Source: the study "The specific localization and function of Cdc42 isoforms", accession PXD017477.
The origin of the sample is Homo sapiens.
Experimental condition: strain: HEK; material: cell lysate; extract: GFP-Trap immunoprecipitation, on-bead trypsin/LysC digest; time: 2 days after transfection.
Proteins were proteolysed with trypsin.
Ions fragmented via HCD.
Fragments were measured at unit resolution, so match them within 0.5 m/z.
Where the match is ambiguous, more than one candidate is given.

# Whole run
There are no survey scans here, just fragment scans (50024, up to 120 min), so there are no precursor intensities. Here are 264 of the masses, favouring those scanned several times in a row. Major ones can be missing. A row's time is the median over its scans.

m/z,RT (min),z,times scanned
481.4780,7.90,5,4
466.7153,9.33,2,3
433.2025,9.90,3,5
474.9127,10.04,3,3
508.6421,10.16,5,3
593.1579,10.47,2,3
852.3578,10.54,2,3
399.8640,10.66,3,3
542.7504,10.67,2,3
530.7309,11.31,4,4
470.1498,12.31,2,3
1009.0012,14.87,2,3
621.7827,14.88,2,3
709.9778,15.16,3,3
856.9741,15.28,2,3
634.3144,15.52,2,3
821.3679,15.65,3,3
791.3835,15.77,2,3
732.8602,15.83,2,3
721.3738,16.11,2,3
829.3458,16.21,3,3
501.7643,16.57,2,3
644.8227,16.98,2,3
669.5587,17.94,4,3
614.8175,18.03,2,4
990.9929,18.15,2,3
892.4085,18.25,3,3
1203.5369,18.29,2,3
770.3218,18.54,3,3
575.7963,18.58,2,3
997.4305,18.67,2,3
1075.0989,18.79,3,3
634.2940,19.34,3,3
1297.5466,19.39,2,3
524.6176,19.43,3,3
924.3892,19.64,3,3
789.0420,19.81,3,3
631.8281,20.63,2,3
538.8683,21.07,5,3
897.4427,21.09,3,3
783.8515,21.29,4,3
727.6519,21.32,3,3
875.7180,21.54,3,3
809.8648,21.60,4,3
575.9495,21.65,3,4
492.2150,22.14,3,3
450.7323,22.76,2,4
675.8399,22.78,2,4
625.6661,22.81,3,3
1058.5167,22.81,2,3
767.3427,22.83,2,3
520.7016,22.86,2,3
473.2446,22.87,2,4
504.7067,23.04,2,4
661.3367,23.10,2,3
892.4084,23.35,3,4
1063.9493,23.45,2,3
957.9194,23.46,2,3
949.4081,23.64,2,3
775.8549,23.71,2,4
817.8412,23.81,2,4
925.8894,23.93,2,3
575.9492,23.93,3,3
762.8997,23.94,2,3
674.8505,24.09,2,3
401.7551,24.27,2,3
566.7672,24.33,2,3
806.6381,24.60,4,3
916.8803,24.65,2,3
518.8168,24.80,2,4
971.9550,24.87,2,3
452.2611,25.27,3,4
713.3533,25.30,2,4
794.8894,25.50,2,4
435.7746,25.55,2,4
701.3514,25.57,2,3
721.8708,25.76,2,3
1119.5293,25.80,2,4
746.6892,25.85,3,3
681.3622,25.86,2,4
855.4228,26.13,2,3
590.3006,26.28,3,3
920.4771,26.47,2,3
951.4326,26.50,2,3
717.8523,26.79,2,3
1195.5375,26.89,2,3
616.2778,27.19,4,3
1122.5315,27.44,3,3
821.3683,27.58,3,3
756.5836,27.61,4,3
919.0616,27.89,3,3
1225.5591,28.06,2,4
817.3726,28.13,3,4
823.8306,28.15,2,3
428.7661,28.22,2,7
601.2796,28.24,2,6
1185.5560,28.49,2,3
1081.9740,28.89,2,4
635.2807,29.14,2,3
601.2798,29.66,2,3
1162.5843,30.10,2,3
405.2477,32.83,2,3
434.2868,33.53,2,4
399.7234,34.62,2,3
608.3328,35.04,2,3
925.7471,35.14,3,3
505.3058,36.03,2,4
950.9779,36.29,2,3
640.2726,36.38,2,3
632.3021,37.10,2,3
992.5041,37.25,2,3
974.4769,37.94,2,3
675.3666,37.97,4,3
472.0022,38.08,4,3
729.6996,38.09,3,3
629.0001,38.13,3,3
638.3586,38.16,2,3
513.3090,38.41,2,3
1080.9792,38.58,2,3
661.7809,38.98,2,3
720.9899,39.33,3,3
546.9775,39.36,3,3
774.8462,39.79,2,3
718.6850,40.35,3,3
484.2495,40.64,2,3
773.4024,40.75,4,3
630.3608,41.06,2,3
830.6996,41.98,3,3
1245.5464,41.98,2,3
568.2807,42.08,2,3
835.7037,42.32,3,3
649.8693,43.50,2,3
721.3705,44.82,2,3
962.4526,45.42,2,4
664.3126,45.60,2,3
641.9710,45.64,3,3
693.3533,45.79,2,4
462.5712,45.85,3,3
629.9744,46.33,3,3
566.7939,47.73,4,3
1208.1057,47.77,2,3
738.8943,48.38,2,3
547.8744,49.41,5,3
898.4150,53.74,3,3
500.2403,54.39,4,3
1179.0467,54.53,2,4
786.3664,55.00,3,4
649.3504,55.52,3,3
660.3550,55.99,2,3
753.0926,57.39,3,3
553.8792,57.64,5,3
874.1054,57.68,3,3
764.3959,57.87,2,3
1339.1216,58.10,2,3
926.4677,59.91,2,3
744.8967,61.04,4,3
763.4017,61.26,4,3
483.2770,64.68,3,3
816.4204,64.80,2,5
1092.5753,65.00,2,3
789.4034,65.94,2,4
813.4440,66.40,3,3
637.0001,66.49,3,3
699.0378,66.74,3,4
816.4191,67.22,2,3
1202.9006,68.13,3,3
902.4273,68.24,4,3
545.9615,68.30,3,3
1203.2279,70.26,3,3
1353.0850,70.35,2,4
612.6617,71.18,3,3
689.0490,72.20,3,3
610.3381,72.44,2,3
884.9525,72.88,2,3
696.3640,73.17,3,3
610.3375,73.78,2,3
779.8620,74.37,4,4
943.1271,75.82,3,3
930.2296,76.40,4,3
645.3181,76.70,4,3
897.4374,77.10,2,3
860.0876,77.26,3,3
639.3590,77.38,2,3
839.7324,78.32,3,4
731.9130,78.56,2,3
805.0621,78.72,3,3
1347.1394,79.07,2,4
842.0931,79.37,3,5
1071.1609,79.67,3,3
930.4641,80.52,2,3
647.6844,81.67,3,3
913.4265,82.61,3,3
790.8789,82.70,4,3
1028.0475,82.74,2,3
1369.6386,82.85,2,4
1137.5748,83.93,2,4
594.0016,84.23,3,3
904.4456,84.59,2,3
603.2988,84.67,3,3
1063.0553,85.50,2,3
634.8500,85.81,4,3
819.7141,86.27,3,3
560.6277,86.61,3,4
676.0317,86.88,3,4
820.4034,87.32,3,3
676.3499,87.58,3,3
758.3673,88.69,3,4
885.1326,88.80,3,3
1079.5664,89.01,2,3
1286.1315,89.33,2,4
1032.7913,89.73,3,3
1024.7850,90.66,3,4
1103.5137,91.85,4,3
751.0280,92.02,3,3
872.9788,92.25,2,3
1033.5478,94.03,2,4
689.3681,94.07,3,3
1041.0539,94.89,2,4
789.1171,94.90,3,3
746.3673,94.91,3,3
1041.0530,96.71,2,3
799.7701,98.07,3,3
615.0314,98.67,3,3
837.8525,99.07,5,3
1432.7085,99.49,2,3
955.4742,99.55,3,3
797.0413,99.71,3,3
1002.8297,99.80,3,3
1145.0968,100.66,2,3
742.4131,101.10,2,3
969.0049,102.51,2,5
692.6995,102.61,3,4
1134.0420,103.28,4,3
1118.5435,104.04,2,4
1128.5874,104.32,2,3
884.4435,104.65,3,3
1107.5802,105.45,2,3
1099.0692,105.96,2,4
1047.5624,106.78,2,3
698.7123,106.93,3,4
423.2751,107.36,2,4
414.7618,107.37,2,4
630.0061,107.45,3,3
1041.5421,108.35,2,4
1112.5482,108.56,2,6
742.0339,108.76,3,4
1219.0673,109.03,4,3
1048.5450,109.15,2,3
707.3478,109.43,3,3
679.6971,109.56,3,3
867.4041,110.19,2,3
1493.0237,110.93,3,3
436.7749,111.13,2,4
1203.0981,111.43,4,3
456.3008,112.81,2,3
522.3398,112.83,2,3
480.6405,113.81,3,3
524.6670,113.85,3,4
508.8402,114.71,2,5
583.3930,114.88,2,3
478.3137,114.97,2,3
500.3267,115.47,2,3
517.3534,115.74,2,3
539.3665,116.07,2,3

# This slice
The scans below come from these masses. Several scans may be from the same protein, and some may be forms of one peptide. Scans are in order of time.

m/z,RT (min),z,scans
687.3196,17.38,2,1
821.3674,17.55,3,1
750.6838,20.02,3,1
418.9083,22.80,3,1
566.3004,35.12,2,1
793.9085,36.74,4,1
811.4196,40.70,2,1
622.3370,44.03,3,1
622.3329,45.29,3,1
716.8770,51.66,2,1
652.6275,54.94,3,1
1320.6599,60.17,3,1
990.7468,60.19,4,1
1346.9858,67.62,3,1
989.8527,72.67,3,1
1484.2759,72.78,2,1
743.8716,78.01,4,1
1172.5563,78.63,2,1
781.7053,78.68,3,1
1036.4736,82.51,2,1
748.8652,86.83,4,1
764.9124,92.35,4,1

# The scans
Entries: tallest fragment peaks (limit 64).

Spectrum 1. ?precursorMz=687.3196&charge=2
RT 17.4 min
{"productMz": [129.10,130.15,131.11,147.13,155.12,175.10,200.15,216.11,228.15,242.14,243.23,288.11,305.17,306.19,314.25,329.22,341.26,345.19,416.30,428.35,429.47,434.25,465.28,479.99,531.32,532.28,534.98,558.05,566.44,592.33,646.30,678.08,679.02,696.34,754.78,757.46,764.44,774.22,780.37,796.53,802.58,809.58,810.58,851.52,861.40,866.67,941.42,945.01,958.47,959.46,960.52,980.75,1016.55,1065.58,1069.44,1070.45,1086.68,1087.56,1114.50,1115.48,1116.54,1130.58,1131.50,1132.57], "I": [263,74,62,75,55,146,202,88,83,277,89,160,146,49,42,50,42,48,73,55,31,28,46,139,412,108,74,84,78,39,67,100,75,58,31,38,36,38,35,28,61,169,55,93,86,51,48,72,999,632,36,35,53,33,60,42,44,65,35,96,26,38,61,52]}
Possible sequences: {"ACLQPSQDPQMR": "90%"}
Ion assignments: 306.19 (y2 +MR), 434.25 (y3 +Q), 531.32 (y4 +P), 646.30 (y5 +D), 861.40 (y7 +SQ), 958.47 (y8 +P), 479.99 (y8 2+), 288.11 (b3 +ACL), 941.42 (y8-NH3), 1069.44 (y9-NH3), 147.13 (a2), 175.10 (b2 or y1), 532.28 (y4 13C), 959.46 (y8 13C), 1070.45 (y9-NH3 13C)

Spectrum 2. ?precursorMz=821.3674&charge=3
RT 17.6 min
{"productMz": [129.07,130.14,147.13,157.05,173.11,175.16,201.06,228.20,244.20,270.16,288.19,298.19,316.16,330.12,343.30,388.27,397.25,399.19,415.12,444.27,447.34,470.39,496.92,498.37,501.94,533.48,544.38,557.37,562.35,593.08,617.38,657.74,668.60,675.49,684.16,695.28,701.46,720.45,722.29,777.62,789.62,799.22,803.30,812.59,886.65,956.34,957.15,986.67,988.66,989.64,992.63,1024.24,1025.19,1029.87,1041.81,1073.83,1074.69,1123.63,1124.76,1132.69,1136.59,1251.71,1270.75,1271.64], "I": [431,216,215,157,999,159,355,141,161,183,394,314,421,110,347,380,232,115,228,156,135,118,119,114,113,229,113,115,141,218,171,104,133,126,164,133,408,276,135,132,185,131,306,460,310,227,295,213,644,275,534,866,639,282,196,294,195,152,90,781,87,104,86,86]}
Possible sequences: not identified

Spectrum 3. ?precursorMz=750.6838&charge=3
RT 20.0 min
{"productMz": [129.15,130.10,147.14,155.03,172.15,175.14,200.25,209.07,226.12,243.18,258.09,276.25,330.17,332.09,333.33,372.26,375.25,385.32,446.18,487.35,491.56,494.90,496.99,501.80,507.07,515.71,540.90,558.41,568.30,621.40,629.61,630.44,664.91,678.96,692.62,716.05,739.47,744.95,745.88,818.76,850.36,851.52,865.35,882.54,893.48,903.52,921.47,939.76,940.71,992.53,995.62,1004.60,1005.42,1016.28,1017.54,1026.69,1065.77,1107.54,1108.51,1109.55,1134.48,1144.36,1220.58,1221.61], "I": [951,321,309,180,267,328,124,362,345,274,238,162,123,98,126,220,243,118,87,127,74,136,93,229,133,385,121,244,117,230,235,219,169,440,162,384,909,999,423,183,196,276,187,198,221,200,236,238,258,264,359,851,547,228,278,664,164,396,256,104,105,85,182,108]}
Possible sequences: {"NKEDQYDHLDAADMTKVEK": "99%"}
Ion assignments: 147.14 (y1 +K), 276.25 (y2 +E), 375.25 (y3 +V), 850.36 (y7), 921.47 (y8 +A), 992.53 (y9 +A), 496.99 (y9 2+), 1107.54 (y10 +D), 1220.58 (y11 +L), 491.56 (y13 3+ +DH), 818.76 (y14 2+ +Y), 882.54 (y15 2+ +Q), 1004.60 (y17 2+ +ED), 243.18 (b2 +NK), 372.26 (b3 +E), 487.35 (b4 +D), 893.48 (b7 +QYD), 515.71 (b8 2+ +H), 129.15 (y1-H2O), 258.09 (y2-H2O), 903.52 (y8-H2O), 226.12 (b2-NH3), 865.35 (b15-H2O 2+ or a7), 744.95 (precursor-H2O 3+), 1108.51 (y10 13C), 1221.61 (y11 13C)

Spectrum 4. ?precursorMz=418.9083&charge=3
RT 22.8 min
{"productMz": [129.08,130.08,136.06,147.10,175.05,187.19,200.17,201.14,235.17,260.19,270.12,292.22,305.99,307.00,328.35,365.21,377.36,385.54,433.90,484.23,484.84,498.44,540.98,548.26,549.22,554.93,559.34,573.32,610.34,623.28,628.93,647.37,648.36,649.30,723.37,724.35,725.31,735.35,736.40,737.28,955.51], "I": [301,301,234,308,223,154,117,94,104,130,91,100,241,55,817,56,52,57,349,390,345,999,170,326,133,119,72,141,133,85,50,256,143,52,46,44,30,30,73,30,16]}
Possible sequences: {"[Gln->pyro-Glu]-QFQVLDAPLLK": "99%"}
Ion assignments: 147.10 (y1 +K), 260.19 (y2 +L), 187.19 (y3 2+ +L), 328.35 (y6 2+ +DAP), 385.54 (y7 2+ +L), 498.44 (b9 2+), 554.93 (b10 2+ +L), 129.08 (y1-H2O)

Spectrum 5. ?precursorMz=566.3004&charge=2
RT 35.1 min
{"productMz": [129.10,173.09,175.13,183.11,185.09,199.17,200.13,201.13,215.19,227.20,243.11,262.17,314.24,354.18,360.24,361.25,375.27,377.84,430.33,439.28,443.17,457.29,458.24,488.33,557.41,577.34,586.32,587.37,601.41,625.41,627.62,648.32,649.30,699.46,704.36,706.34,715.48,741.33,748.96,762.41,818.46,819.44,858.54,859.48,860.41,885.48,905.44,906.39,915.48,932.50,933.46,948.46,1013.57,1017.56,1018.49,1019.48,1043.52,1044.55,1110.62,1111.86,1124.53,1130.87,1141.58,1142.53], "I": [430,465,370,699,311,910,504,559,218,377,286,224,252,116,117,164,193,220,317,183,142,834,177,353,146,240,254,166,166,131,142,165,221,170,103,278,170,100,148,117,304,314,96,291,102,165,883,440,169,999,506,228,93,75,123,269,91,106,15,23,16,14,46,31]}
Possible sequences: {"AQNCNILLSR": "90%"}
Ion assignments: 175.13 (y1 +R), 262.17 (y2 +S), 375.27 (y3 +L), 488.33 (y4 +L), 601.41 (y5 +I), 715.48 (y6 +N), 818.46 (y7 +C), 932.50 (y8 +N), 314.24 (b3 +AQN), 915.48 (y8-NH3), 1043.52 (y9-NH3), 183.11 (b2-NH3), 557.41 (precursor-H2O 2+), 933.46 (y8 13C)

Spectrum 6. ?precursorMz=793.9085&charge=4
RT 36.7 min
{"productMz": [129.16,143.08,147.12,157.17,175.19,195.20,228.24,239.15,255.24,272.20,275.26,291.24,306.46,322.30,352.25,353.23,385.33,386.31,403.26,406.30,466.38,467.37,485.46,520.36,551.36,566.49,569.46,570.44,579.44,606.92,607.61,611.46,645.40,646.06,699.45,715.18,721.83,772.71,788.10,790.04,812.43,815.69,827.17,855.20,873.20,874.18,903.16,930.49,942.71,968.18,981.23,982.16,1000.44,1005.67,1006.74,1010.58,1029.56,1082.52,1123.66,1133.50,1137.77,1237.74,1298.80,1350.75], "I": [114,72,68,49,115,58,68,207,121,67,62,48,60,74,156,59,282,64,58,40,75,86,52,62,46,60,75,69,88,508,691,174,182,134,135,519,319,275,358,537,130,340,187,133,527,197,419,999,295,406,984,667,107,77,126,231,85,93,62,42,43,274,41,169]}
Possible sequences: {"AAAPRPPVSAASGRPQDDTDSSRASLPELPR": "90%"}
Ion assignments: 175.19 (y1 +R), 272.20 (y2 +P), 385.33 (y3 +L), 611.46 (y5 +PE), 306.46 (y5 2+), 406.30 (y7 2+ +SL), 606.92 (y11 2+), 715.18 (y13 2+ +TD), 772.71 (y14 2+ +D), 942.71 (y17 2+ +PQD), 903.16 (y26 3+), 143.08 (b2 +AA), 467.37 (b5 +APR), 1133.50 (b13), 645.40 (b14 2+ +R), 815.69 (b17 2+ +PQD), 873.20 (b18 2+ +D), 981.23 (b20 2+ +TD), 788.10 (b24 3+), 855.20 (b26 3+ +SL), 930.49 (b28 3+ +PE), 968.18 (b29 3+ +L), 1000.44 (b30 3+ +P), 157.17 (y1-H2O), 255.24 (y2-NH3), 386.31 (y3 13C)

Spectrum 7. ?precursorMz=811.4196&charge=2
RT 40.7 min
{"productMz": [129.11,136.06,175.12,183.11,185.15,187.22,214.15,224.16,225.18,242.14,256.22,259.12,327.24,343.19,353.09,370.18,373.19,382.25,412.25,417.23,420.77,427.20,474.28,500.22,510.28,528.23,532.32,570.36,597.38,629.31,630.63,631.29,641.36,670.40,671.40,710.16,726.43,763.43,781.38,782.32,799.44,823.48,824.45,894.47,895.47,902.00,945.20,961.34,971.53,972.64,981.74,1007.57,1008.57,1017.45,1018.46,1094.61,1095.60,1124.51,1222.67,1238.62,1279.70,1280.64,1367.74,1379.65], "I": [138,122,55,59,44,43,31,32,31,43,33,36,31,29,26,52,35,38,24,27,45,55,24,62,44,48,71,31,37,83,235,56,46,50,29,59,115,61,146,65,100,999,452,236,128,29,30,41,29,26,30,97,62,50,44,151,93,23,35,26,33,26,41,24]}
Possible sequences: {"TGPSGQSLAPPPPPYR": "99%"}
Ion assignments: 175.12 (y1 +R), 532.32 (y4 +PPY), 629.31 (y5 +P), 726.43 (y6 +P), 823.48 (y7 +P), 894.47 (y8 +A), 1007.57 (y9 +L), 1094.61 (y10 +S), 1222.67 (y11 +Q), 1279.70 (y12 +G), 256.22 (b3 +TGP), 343.19 (b4 +S), 528.23 (b6 +GQ), 799.44 (b9 +SLA), 417.23 (y3-H2O), 382.25 (b5-H2O), 510.28 (b6-H2O), 597.38 (b7-H2O), 781.38 (b9-H2O), 500.22 (a6), 136.06 (Y immonium), 824.45 (y7 13C), 895.47 (y8 13C), 1008.57 (y9 13C), 1095.60 (y10 13C), 1280.64 (y12 13C)

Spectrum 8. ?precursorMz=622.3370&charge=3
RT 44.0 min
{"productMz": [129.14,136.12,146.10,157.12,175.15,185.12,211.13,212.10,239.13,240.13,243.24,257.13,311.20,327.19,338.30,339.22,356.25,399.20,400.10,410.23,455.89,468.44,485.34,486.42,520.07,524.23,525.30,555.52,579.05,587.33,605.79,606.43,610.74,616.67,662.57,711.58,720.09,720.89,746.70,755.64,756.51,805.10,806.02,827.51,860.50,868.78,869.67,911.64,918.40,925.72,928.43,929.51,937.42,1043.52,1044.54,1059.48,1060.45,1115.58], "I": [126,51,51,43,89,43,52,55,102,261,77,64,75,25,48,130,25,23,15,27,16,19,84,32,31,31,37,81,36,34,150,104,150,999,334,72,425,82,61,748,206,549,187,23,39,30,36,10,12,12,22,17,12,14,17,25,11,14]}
Possible sequences: {"QQVADLTAQLHELSRR": "99%"}
Ion assignments: 175.15 (y1 +R), 520.07 (y8 2+), 555.52 (y9 2+ +A), 605.79 (y10 2+ +T), 662.57 (y11 2+ +L), 720.09 (y12 2+ +D), 755.64 (y13 2+ +A), 805.10 (y14 2+ +V), 257.13 (b2 +QQ), 129.14 (b2 2+), 356.25 (b3 +V), 827.51 (b8), 157.12 (y1-H2O), 239.13 (b2-H2O), 240.13 (b2-NH3), 338.30 (b3-H2O), 339.22 (b3-NH3), 410.23 (b4-NH3), 524.23 (b5-H2O), 525.30 (b5-NH3), 616.67 (precursor-H2O 3+)

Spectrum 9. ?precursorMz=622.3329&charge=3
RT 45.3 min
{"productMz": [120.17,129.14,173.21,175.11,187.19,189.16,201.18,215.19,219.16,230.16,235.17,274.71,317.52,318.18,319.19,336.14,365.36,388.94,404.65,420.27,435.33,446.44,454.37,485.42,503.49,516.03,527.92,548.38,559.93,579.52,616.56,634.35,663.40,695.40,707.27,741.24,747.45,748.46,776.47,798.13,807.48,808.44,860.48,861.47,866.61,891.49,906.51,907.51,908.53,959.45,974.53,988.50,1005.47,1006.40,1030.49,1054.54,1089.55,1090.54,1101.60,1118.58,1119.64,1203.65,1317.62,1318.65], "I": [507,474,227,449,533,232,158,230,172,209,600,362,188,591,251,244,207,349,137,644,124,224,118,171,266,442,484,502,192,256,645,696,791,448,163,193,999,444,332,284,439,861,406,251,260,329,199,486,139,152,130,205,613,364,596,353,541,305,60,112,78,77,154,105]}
Possible sequences: {"TRFQTLINDLDKSTGR": "99%"}
Ion assignments: 175.11 (y1 +R), 420.27 (y4 +STG), 548.38 (y5 +K), 274.71 (y5 2+), 663.40 (y6 +D), 776.47 (y7 +L), 388.94 (y7 2+), 891.49 (y8 +D), 446.44 (y8 2+), 1005.47 (y9 +N), 503.49 (y9 2+), 336.14 (y9 3+), 1118.58 (y10 +I), 559.93 (y10 2+), 634.35 (b5), 747.45 (b6 +L), 860.48 (b7 +I), 974.53 (b8 +N), 1089.55 (b9 +D), 1317.62 (b11 +LD), 215.19 (y2-NH3), 988.50 (y9-NH3), 1101.60 (y10-NH3), 808.44 (b14-H2O 2+), 230.16 (a2), 120.17 (F immonium), 748.46 (b6 13C), 861.47 (b7 13C), 1006.40 (y9 13C), 1090.54 (b9 13C), 1119.64 (y10 13C), 1318.65 (b11 13C)

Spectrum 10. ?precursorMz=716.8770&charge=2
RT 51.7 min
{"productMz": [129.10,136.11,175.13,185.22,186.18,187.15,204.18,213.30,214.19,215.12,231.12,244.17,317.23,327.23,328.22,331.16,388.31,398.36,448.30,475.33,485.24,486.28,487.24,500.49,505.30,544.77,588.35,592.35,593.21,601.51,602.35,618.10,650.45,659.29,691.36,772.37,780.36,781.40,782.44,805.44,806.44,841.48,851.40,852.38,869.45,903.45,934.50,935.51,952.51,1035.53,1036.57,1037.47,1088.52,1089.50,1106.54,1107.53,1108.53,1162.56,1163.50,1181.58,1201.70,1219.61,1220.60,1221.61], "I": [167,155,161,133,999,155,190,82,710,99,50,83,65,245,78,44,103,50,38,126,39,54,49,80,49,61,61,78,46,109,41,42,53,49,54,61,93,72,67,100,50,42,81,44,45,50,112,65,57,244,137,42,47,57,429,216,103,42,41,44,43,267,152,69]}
Possible sequences: {"NVIATENCISAIGK": "90%"}
Ion assignments: 204.18 (y2 +GK), 317.23 (y3 +I), 388.31 (y4 +A), 475.33 (y5 +S), 588.35 (y6 +I), 691.36 (y7 +C), 805.44 (y8 +N), 934.50 (y9 +E), 1035.53 (y10 +T), 1106.54 (y11 +A), 1219.61 (y12 +I), 214.19 (b2 +NV), 327.23 (b3 +I), 398.36 (b4 +A), 129.10 (y1-H2O), 1089.50 (y11-NH3), 601.51 (y12-H2O 2+), 186.18 (a2), 806.44 (y8 13C), 935.51 (y9 13C), 1036.57 (y10 13C), 1107.53 (y11 13C), 1220.60 (y12 13C)

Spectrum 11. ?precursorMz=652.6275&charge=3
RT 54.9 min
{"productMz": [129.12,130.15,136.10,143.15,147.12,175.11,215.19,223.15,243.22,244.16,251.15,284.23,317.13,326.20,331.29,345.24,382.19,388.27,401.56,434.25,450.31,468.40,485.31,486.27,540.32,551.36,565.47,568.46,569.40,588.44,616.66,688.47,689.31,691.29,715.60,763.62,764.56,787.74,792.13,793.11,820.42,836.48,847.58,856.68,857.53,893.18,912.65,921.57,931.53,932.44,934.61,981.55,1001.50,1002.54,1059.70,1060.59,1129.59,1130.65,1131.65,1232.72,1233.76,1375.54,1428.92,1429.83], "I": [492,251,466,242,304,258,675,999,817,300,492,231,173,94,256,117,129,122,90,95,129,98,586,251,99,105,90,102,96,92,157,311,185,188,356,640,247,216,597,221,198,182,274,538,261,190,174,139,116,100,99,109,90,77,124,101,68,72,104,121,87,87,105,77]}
Possible sequences: {"SYMAQMDQELAHTCISK": "90%"}
Ion assignments: 147.12 (y1 +K), 450.31 (y4 +CIS), 551.36 (y5 +T), 1001.50 (y9), 1129.59 (y10 +Q), 565.47 (y10 2+), 1375.54 (y12 +MD), 787.74 (y14 2+ +AQ), 251.15 (b2 +SY), 382.19 (b3 +M), 129.12 (y1-H2O), 223.15 (a2), 688.47 (y6 or y12 2+), 136.10 (Y immonium)

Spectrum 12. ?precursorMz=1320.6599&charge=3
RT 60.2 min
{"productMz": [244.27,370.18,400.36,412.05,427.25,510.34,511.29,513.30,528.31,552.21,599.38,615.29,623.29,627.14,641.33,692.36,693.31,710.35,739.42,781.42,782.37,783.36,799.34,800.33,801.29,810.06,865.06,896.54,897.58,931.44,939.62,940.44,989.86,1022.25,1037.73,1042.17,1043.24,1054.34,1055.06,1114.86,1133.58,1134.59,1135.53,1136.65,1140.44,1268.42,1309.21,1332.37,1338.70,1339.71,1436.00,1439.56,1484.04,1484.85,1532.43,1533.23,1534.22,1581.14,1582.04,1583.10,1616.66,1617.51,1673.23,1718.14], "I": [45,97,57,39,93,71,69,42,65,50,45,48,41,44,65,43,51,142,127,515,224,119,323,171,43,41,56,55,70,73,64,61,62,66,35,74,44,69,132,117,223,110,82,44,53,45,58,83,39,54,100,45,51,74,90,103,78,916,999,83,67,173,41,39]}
Possible sequences: {"TGPSGQSLAPPPPPYRQPPGVPN[Deamidated]GPSSPTNESAPELPQR": "40%", "TGPSGQSLAPPPPPYRQ[Deamidated]PPGVPNGPSSPTNESAPELPQR": "10%"}
Ion assignments under the best match: 513.30 (y4), 739.42 (y6 +PE), 370.18 (y6 2+), 897.58 (y8 +SA), 1140.44 (y10 +NE), 1114.86 (y22 2+), 1436.00 (y27 2+), 1533.23 (y29 2+ +PP), 1581.14 (y30 2+ +P), 1616.66 (y31 2+ +A), 1673.23 (y32 2+ +L), 528.31 (b6), 615.29 (b7 +S), 799.34 (b9 +LA), 896.54 (b10 +P), 1532.43 (b31 2+), 510.34 (b6-H2O), 710.35 (b8-H2O), 781.42 (b9-H2O), 800.33 (b9 13C)

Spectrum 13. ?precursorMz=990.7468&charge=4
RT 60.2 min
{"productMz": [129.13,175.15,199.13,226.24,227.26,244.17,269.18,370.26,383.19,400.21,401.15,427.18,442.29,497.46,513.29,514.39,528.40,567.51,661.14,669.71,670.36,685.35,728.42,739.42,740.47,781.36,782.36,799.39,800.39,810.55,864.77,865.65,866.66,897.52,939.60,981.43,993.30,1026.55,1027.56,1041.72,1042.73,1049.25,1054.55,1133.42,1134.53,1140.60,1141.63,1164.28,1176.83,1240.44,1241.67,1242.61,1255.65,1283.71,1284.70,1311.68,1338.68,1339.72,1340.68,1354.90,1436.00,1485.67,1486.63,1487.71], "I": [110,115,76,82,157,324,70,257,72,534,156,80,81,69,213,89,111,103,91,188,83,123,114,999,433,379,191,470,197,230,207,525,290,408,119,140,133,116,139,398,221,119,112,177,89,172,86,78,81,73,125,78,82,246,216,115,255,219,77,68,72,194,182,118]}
Possible sequences: {"TGPSGQSLAPPPPPYRQPPGVPN[Deamidated]GPSSPTNESAPELPQR": "30%", "TGPSGQSLAPPPPPYR[Deamidated]QPPGVPNGPSSPTNESAPELPQR": "25%", "TGPSGQSLAPPPPPYRQPPGVPNGPSSPTNESAPELPQR at M+1": "15%"}
Ion assignments under the best match: 175.15 (y1 +R), 513.29 (y4 +LPQ), 739.42 (y6 +PE), 370.26 (y6 2+), 810.55 (y7 +A), 897.52 (y8 +S), 1026.55 (y9 +E), 1140.60 (y10 +N), 1241.67 (y11 +T), 1338.68 (y12 +P), 1436.00 (y27 2+), 1054.55 (y30 3+ +PPP), 528.40 (b6), 728.42 (b8 +SL), 799.39 (b9 +A), 497.46 (b11 2+ +PP), 1041.72 (b21 2+), 1311.68 (b27 2+), 781.36 (b9-H2O), 400.21 (y3 or b5), 514.39 (y4 13C), 740.47 (y6 13C), 800.39 (b9 13C), 1141.63 (y10 13C), 1242.61 (y11 13C), 1339.72 (y12 13C)

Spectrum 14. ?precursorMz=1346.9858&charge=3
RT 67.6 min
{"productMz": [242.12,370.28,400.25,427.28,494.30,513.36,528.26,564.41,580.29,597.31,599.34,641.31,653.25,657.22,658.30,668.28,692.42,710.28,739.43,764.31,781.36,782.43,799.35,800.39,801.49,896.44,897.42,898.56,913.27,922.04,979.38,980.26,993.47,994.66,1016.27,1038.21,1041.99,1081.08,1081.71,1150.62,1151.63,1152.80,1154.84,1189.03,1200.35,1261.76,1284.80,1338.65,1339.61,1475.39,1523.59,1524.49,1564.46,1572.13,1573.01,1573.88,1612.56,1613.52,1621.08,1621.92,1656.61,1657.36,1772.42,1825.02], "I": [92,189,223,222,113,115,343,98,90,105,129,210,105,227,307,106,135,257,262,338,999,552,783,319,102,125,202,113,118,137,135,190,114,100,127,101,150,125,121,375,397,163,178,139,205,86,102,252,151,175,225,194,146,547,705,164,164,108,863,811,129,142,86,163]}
Possible sequences: {"TGPSGQSLAPPPPPYRQPPGVPNGPSS[Phospho]PTNESAPELPQR": "65%", "TGPSGQSLAPPPPPYRQPPGVPNGPS[Phospho]SPTNESAPELPQR": "15%", "TGPSGQSLAPPPPPY[Phospho]RQPPGVPNGPSSPTNESAPELPQR": "10%"}
Ion assignments under the best match: 400.25 (y3 +PQR), 513.36 (y4 +L), 739.43 (y6 +PE), 370.28 (y6 2+), 897.42 (y8 +SA), 1338.65 (y12), 1154.84 (y22 2+), 1475.39 (y27 2+), 1621.08 (y30 2+ +PPP), 1656.61 (y31 2+ +A), 528.26 (b6), 799.35 (b9 +SLA), 896.44 (b10 +P), 993.47 (b11 +P), 1284.80 (b14 +PPP), 1041.99 (b21 2+), 980.26 (y19-H3PO4 2+), 597.31 (b7-H2O), 710.28 (b8-H2O), 781.36 (b9-H2O), 1081.08 (b22-H2O 2+ or y30 3+), 1523.59 (y28 2+ or y29-H3PO4 2+), 1572.13 (y29 2+ or b31 2+), 782.43 (b9-H2O 13C), 800.39 (b9 13C), 898.56 (y8 13C), 1339.61 (y12 13C)

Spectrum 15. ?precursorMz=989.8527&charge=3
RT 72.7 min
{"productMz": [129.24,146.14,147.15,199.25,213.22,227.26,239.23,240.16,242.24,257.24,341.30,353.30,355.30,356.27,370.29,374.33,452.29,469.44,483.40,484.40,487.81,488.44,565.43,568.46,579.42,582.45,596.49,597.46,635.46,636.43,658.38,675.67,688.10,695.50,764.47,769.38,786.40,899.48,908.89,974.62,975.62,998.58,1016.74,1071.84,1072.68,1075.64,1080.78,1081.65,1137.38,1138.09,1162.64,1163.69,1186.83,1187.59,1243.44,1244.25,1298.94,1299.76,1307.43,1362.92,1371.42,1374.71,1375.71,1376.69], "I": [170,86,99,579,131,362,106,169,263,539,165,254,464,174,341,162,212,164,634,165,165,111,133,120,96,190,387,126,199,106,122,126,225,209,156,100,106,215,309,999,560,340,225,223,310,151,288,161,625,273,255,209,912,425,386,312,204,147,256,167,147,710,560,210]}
Possible sequences: {"IIQQIVIQNDKGQDPDSTPLENFNIK": "99%"}
Ion assignments: 147.15 (y1 +K), 374.33 (y3 +NI), 635.46 (y5 +NF), 764.47 (y6 +E), 974.62 (y8 +PL), 487.81 (y8 2+), 1075.64 (y9 +T), 1162.64 (y10 +S), 1374.71 (y12 +PD), 688.10 (y12 2+), 1016.74 (y18 2+), 1080.78 (y19 2+ +Q), 1137.38 (y20 2+ +I), 1186.83 (y21 2+ +V), 1243.44 (y22 2+ +I), 1307.43 (y23 2+ +Q), 1371.42 (y24 2+ +Q), 227.26 (b2 +II), 355.30 (b3 +Q), 483.40 (b4 +Q), 596.49 (b5 +I), 695.50 (b6 +V), 129.24 (y1-H2O), 579.42 (b5-NH3), 199.25 (a2), 568.46 (a5), 242.24 (y2-H2O or b4 2+), 484.40 (b4 13C), 597.46 (b5 13C), 636.43 (y5 13C), 975.62 (y8 13C), 1163.69 (y10 13C), 1375.71 (y12 13C)

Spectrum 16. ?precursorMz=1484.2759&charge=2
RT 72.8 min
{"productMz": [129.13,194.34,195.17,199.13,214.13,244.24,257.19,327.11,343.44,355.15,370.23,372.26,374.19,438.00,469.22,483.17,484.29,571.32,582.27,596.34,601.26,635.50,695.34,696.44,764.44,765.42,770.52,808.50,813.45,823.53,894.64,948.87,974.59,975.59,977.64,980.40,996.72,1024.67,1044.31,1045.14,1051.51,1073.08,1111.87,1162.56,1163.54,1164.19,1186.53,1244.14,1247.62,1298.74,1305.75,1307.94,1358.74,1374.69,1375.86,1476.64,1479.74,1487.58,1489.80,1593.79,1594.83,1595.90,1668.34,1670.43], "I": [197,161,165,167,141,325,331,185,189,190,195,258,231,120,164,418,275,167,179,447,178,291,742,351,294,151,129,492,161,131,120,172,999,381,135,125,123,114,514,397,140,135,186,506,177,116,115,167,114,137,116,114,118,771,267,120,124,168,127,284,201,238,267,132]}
The same neutral mass as scan 15, at another charge and at about the same time. The peaks in common include scan 15's b5, b6, y3, y6, y8, y10, y12 and y21 2+.
Possible sequences: {"IIQQIVIQNDKGQDPDSTPLENFNIK": "90%"}
Ion assignments: 374.19 (y3 +NIK), 764.44 (y6 +ENF), 974.59 (y8 +PL), 1162.56 (y10 +ST), 1374.69 (y12 +PD), 1489.80 (y13 +D), 1186.53 (y21 2+), 355.15 (b3 +IIQ), 483.17 (b4 +Q), 596.34 (b5 +I), 695.34 (b6 +V), 808.50 (b7 +I), 1593.79 (b14), 129.13 (y1-H2O), 199.13 (a2), 327.11 (a3), 696.44 (b6 13C), 765.42 (y6 13C), 975.59 (y8 13C), 1163.54 (y10 13C), 1375.86 (y12 13C), 1594.83 (b14 13C)

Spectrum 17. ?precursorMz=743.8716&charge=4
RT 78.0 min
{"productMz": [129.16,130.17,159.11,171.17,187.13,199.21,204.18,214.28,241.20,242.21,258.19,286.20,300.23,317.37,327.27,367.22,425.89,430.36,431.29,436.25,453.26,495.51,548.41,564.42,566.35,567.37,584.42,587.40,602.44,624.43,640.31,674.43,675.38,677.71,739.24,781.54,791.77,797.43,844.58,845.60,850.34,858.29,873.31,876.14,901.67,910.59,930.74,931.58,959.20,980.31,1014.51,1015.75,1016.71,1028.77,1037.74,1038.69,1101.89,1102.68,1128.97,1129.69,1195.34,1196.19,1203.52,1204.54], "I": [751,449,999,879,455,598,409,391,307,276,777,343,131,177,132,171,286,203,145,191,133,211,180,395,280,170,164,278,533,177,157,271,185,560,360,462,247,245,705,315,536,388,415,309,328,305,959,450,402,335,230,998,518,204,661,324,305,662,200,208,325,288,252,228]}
Possible sequences: {"QLAASLWEDVGLQWQKENEEDLKDK": "99%"}
Ion assignments: 624.43 (y10 2+), 781.54 (y12 2+ +WQ), 930.74 (y15 2+ +GLQ), 980.31 (y16 2+ +V), 1037.74 (y17 2+ +D), 1101.89 (y18 2+ +E), 1195.34 (y19 2+ +W), 797.43 (y19 3+), 584.42 (b6), 1014.51 (b9 +WED), 129.16 (y1-H2O), 367.22 (b4-NH3), 453.26 (b5-H2O), 566.35 (b6-H2O), 214.28 (a2), 159.11 (W immonium)

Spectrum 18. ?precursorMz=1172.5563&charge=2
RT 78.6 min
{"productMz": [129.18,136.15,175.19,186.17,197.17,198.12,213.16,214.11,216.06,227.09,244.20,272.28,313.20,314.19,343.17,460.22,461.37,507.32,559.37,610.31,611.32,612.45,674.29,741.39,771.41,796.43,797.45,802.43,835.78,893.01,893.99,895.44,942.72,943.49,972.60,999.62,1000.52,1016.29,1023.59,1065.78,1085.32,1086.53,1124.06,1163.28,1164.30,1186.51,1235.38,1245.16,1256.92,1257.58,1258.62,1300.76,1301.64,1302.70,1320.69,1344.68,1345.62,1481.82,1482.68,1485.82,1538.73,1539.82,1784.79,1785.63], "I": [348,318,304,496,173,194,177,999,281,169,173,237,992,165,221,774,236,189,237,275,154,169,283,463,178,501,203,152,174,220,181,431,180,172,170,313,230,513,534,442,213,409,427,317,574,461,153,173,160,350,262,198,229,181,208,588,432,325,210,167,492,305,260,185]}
Possible sequences: {"NVVFVDMGHSAYQVSVCAFNR at M+1": "90%"}
Ion assignments: 175.19 (y1 +R), 507.32 (y4 +AFN), 610.31 (y5 +C), 796.43 (y7 +SV), 895.44 (y8 +V), 1023.59 (y9 +Q), 1186.51 (y10 +Y), 1257.58 (y11 +A), 1344.68 (y12 +S), 1481.82 (y13 +H), 741.39 (y13 2+), 1538.73 (y14 +G), 1784.79 (y16 +DM), 893.01 (y16 2+), 942.72 (y17 2+ +V), 1016.29 (y18 2+ +F), 1065.78 (y19 2+ +V), 214.11 (b2 +NV), 313.20 (b3 +V), 460.22 (b4 +F), 559.37 (b5 +V), 674.29 (b6 +D), 999.62 (b9 +MGH), 1086.53 (b10 +S), 1320.69 (b12 +AY), 197.17 (b2-NH3), 186.17 (a2), 1163.28 (precursor-H2O 2+), 136.15 (Y immonium), 461.37 (b4 13C), 797.45 (y7 13C), 1000.52 (b9 13C), 1258.62 (y11 13C), 1345.62 (y12 13C), 1482.68 (y13 13C), 1539.82 (y14 13C), 1785.63 (y16 13C)

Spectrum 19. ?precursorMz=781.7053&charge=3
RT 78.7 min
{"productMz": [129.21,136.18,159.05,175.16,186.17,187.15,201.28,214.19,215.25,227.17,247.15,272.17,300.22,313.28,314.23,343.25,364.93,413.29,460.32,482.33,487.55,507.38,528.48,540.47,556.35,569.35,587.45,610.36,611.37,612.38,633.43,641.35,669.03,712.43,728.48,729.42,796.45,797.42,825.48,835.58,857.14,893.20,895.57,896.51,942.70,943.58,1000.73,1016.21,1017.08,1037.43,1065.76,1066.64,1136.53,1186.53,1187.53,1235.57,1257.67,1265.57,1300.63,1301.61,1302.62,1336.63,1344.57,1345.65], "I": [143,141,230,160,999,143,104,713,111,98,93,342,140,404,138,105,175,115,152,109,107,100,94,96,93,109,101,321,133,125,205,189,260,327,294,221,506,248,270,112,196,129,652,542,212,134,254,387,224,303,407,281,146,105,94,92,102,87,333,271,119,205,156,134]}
Possible sequences: {"NVVFVDMGHSAYQVSVCAFNR": "90%"}
Ion assignments: 175.16 (y1 +R), 507.38 (y4 +AFN), 610.36 (y5 +C), 796.45 (y7 +SV), 895.57 (y8 +V), 1186.53 (y10 +YQ), 1257.67 (y11 +A), 1344.57 (y12 +S), 835.58 (y15 2+ +MGH), 893.20 (y16 2+ +D), 942.70 (y17 2+ +V), 1016.21 (y18 2+ +F), 1065.76 (y19 2+ +V), 214.19 (b2 +NV), 313.28 (b3 +V), 460.32 (b4 +F), 272.17 (y2-NH3), 186.17 (a2), 136.18 (Y immonium), 611.37 (y5 13C), 797.42 (y7 13C), 1187.53 (y10 13C), 1345.65 (y12 13C)

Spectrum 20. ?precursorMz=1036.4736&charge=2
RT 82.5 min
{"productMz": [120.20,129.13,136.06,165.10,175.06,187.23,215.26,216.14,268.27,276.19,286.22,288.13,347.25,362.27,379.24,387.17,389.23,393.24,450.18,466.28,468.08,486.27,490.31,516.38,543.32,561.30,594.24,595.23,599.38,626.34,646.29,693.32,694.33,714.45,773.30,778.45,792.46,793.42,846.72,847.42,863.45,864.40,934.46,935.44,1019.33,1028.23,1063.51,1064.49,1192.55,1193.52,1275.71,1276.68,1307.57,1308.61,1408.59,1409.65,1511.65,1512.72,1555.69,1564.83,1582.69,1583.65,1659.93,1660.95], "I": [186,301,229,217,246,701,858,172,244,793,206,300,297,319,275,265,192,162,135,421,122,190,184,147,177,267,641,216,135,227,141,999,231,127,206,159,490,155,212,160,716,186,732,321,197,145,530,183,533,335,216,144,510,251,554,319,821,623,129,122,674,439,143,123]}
Possible sequences: {"TLFQACTDEEAAVVQSCTR": "90%"}
Ion assignments: 175.06 (y1 +R), 276.19 (y2 +T), 379.24 (y3 +C), 466.28 (y4 +S), 594.24 (y5 +Q), 693.32 (y6 +V), 792.46 (y7 +V), 863.45 (y8 +A), 934.46 (y9 +A), 468.08 (y9 2+), 1063.51 (y10 +E), 1192.55 (y11 +E), 1307.57 (y12 +D), 1408.59 (y13 +T), 1511.65 (y14 +C), 1582.69 (y15 +A), 215.26 (b2 +TL), 362.27 (b3 +F), 490.31 (b4 +Q), 561.30 (b5 +A), 543.32 (b5-H2O), 646.29 (b6-H2O), 187.23 (a2), 120.20 (F immonium), 595.23 (y5 13C), 694.33 (y6 13C), 793.42 (y7 13C), 864.40 (y8 13C), 935.44 (y9 13C), 1064.49 (y10 13C), 1193.52 (y11 13C), 1308.61 (y12 13C), 1409.65 (y13 13C), 1512.72 (y14 13C), 1583.65 (y15 13C)

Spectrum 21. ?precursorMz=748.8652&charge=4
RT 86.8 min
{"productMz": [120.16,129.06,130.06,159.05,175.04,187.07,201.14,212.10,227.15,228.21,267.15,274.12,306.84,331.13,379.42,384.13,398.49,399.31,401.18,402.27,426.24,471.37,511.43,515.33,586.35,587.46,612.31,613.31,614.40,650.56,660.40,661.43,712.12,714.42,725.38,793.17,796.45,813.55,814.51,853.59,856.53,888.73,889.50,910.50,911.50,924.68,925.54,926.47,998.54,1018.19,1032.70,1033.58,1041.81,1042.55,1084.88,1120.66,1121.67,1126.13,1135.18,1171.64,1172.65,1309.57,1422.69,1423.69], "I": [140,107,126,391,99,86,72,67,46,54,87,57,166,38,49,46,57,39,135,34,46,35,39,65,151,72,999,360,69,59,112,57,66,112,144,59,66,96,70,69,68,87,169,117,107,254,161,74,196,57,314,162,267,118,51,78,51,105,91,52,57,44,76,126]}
Possible sequences: {"GASEDERLQWHLPEGAAFSWLPNPER": "99%"}
Ion assignments: 175.04 (y1 +R), 401.18 (y3 +PE), 201.14 (y3 2+), 515.33 (y4 +N), 612.31 (y5 +P), 306.84 (y5 2+), 725.38 (y6 +L), 911.50 (y7 +W), 998.54 (y8 +S), 129.06 (b2 +GA), 1172.65 (b10), 1309.57 (b11 +H), 1422.69 (b12 +L), 853.59 (b15 2+ +PEG), 888.73 (b16 2+ +A), 924.68 (b17 2+ +A), 1041.81 (b19 2+ +FS), 384.13 (y3-NH3), 1423.69 (y24-H2O 2+), 1032.70 (b19-H2O 2+), 120.16 (F immonium), 159.05 (W immonium), 402.27 (y3 13C), 613.31 (y5 13C)

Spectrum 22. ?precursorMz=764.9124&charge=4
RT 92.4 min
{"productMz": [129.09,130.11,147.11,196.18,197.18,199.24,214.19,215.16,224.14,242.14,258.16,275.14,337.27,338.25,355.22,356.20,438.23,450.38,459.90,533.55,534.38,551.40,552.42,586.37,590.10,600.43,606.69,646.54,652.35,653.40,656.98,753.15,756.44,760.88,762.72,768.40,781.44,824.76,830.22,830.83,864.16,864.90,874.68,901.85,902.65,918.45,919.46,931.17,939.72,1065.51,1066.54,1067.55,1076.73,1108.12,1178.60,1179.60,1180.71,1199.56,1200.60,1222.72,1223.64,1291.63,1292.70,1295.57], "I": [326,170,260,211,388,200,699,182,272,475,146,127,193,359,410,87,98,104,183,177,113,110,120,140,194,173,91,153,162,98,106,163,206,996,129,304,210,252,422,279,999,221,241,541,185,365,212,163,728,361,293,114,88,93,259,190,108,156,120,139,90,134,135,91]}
Possible sequences: {"QLLLTADDRVNPCIGGVILFHETLYQK": "90%"}
Ion assignments: 147.11 (y1 +K), 275.14 (y2 +Q), 438.23 (y3 +Y), 551.40 (y4 +L), 652.35 (y5 +T), 781.44 (y6 +E), 918.45 (y7 +H), 459.90 (y7 2+), 1065.51 (y8 +F), 1178.60 (y9 +L), 1291.63 (y10 +I), 646.54 (y10 2+), 753.15 (y13 2+ +GGV), 606.69 (y16 3+ +PCI), 830.22 (y22 3+), 1295.57 (y23 2+ +T), 864.16 (y23 3+), 901.85 (y24 3+ +L), 242.14 (b2 +QL), 355.22 (b3 +L), 129.09 (y1-H2O), 258.16 (y2-NH3), 224.14 (b2-H2O), 337.27 (b3-H2O), 450.38 (b4-H2O), 552.42 (b5-NH3), 1222.72 (b11-NH3), 874.68 (b17-H2O 2+), 931.17 (b18-H2O 2+), 214.19 (a2), 356.20 (b3 13C), 919.46 (y7 13C), 1066.54 (y8 13C), 1179.60 (y9 13C), 1223.64 (b11-NH3 13C), 1292.70 (y10 13C)

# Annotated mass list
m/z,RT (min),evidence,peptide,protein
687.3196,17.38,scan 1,ACLQPSQDPQMR,DNAAF5
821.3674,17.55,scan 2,unlabelled,-
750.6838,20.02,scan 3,NKEDQYDHLDAADMTKVEK,HSPA4
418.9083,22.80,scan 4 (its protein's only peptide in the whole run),[Gln->pyro-Glu]-QFQVLDAPLLK,MYO18B (rests on one peptide)
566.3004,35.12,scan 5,AQNCNILLSR,DAAM1
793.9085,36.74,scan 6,AAAPRPPVSAASGRPQDDTDSSRASLPELPR,WIPF2
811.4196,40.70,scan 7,TGPSGQSLAPPPPPYR,WIPF2
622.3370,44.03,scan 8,QQVADLTAQLHELSRR,DAAM1
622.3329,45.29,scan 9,TRFQTLINDLDKSTGR,DAAM1
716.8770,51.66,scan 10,NVIATENCISAIGK,RANBP6
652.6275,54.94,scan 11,SYMAQMDQELAHTCISK,ECD
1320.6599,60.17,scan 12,TGPSGQSLAPPPPPYRQPPGVPN[Deamidated]GPSSPTNESAPELPQR (only a guess),"WIPF2, if the peptide is right"
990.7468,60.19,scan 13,TGPSGQSLAPPPPPYRQPPGVPN[Deamidated]GPSSPTNESAPELPQR (only a guess),"WIPF2, if the peptide is right"
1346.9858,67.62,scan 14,TGPSGQSLAPPPPPYRQPPGVPNGPSS[Phospho]PTNESAPELPQR (site uncertain),WIPF2
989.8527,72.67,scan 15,IIQQIVIQNDKGQDPDSTPLENFNIK,DAAM1
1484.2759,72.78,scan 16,IIQQIVIQNDKGQDPDSTPLENFNIK,DAAM1
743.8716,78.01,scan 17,QLAASLWEDVGLQWQKENEEDLKDK,DNAAF5
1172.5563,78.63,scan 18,NVVFVDMGHSAYQVSVCAFNR at M+1,HSPA4
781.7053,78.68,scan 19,NVVFVDMGHSAYQVSVCAFNR,HSPA4
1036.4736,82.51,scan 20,TLFQACTDEEAAVVQSCTR,DNAAF5
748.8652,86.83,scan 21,GASEDERLQWHLPEGAAFSWLPNPER,MYO19
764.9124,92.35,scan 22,QLLLTADDRVNPCIGGVILFHETLYQK,ALDOA

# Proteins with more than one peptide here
- Scans 1, 17 and 20: 3 peptides of Dynein axonemal assembly factor 5 (DNAAF5, Q86Y56). These scans cover residues 303-327, 404-422 and 611-622 of its 855 residues.
- Scans 3, 18 and 19: 2 peptides of Heat shock 70 kDa protein 4 (HSPA4, P34932). These scans cover residues 197-217 and 718-736 of its 840 residues.
- Scans 5, 8, 9, 15 and 16: 4 peptides of Disheveled-associated activator of morphogenesis 1 (DAAM1, Q9Y4D1). These scans cover residues 255-270, 408-433, 506-521 and 693-702 of its 1078 residues.
- Scans 6, 7 and 14: 3 peptides of WAS/WASL-interacting protein family member 2 (WIPF2, Q8TF74). These scans cover residues 120-150 and 241-279 of its 440 residues. Scans 12 and 13 may belong here too.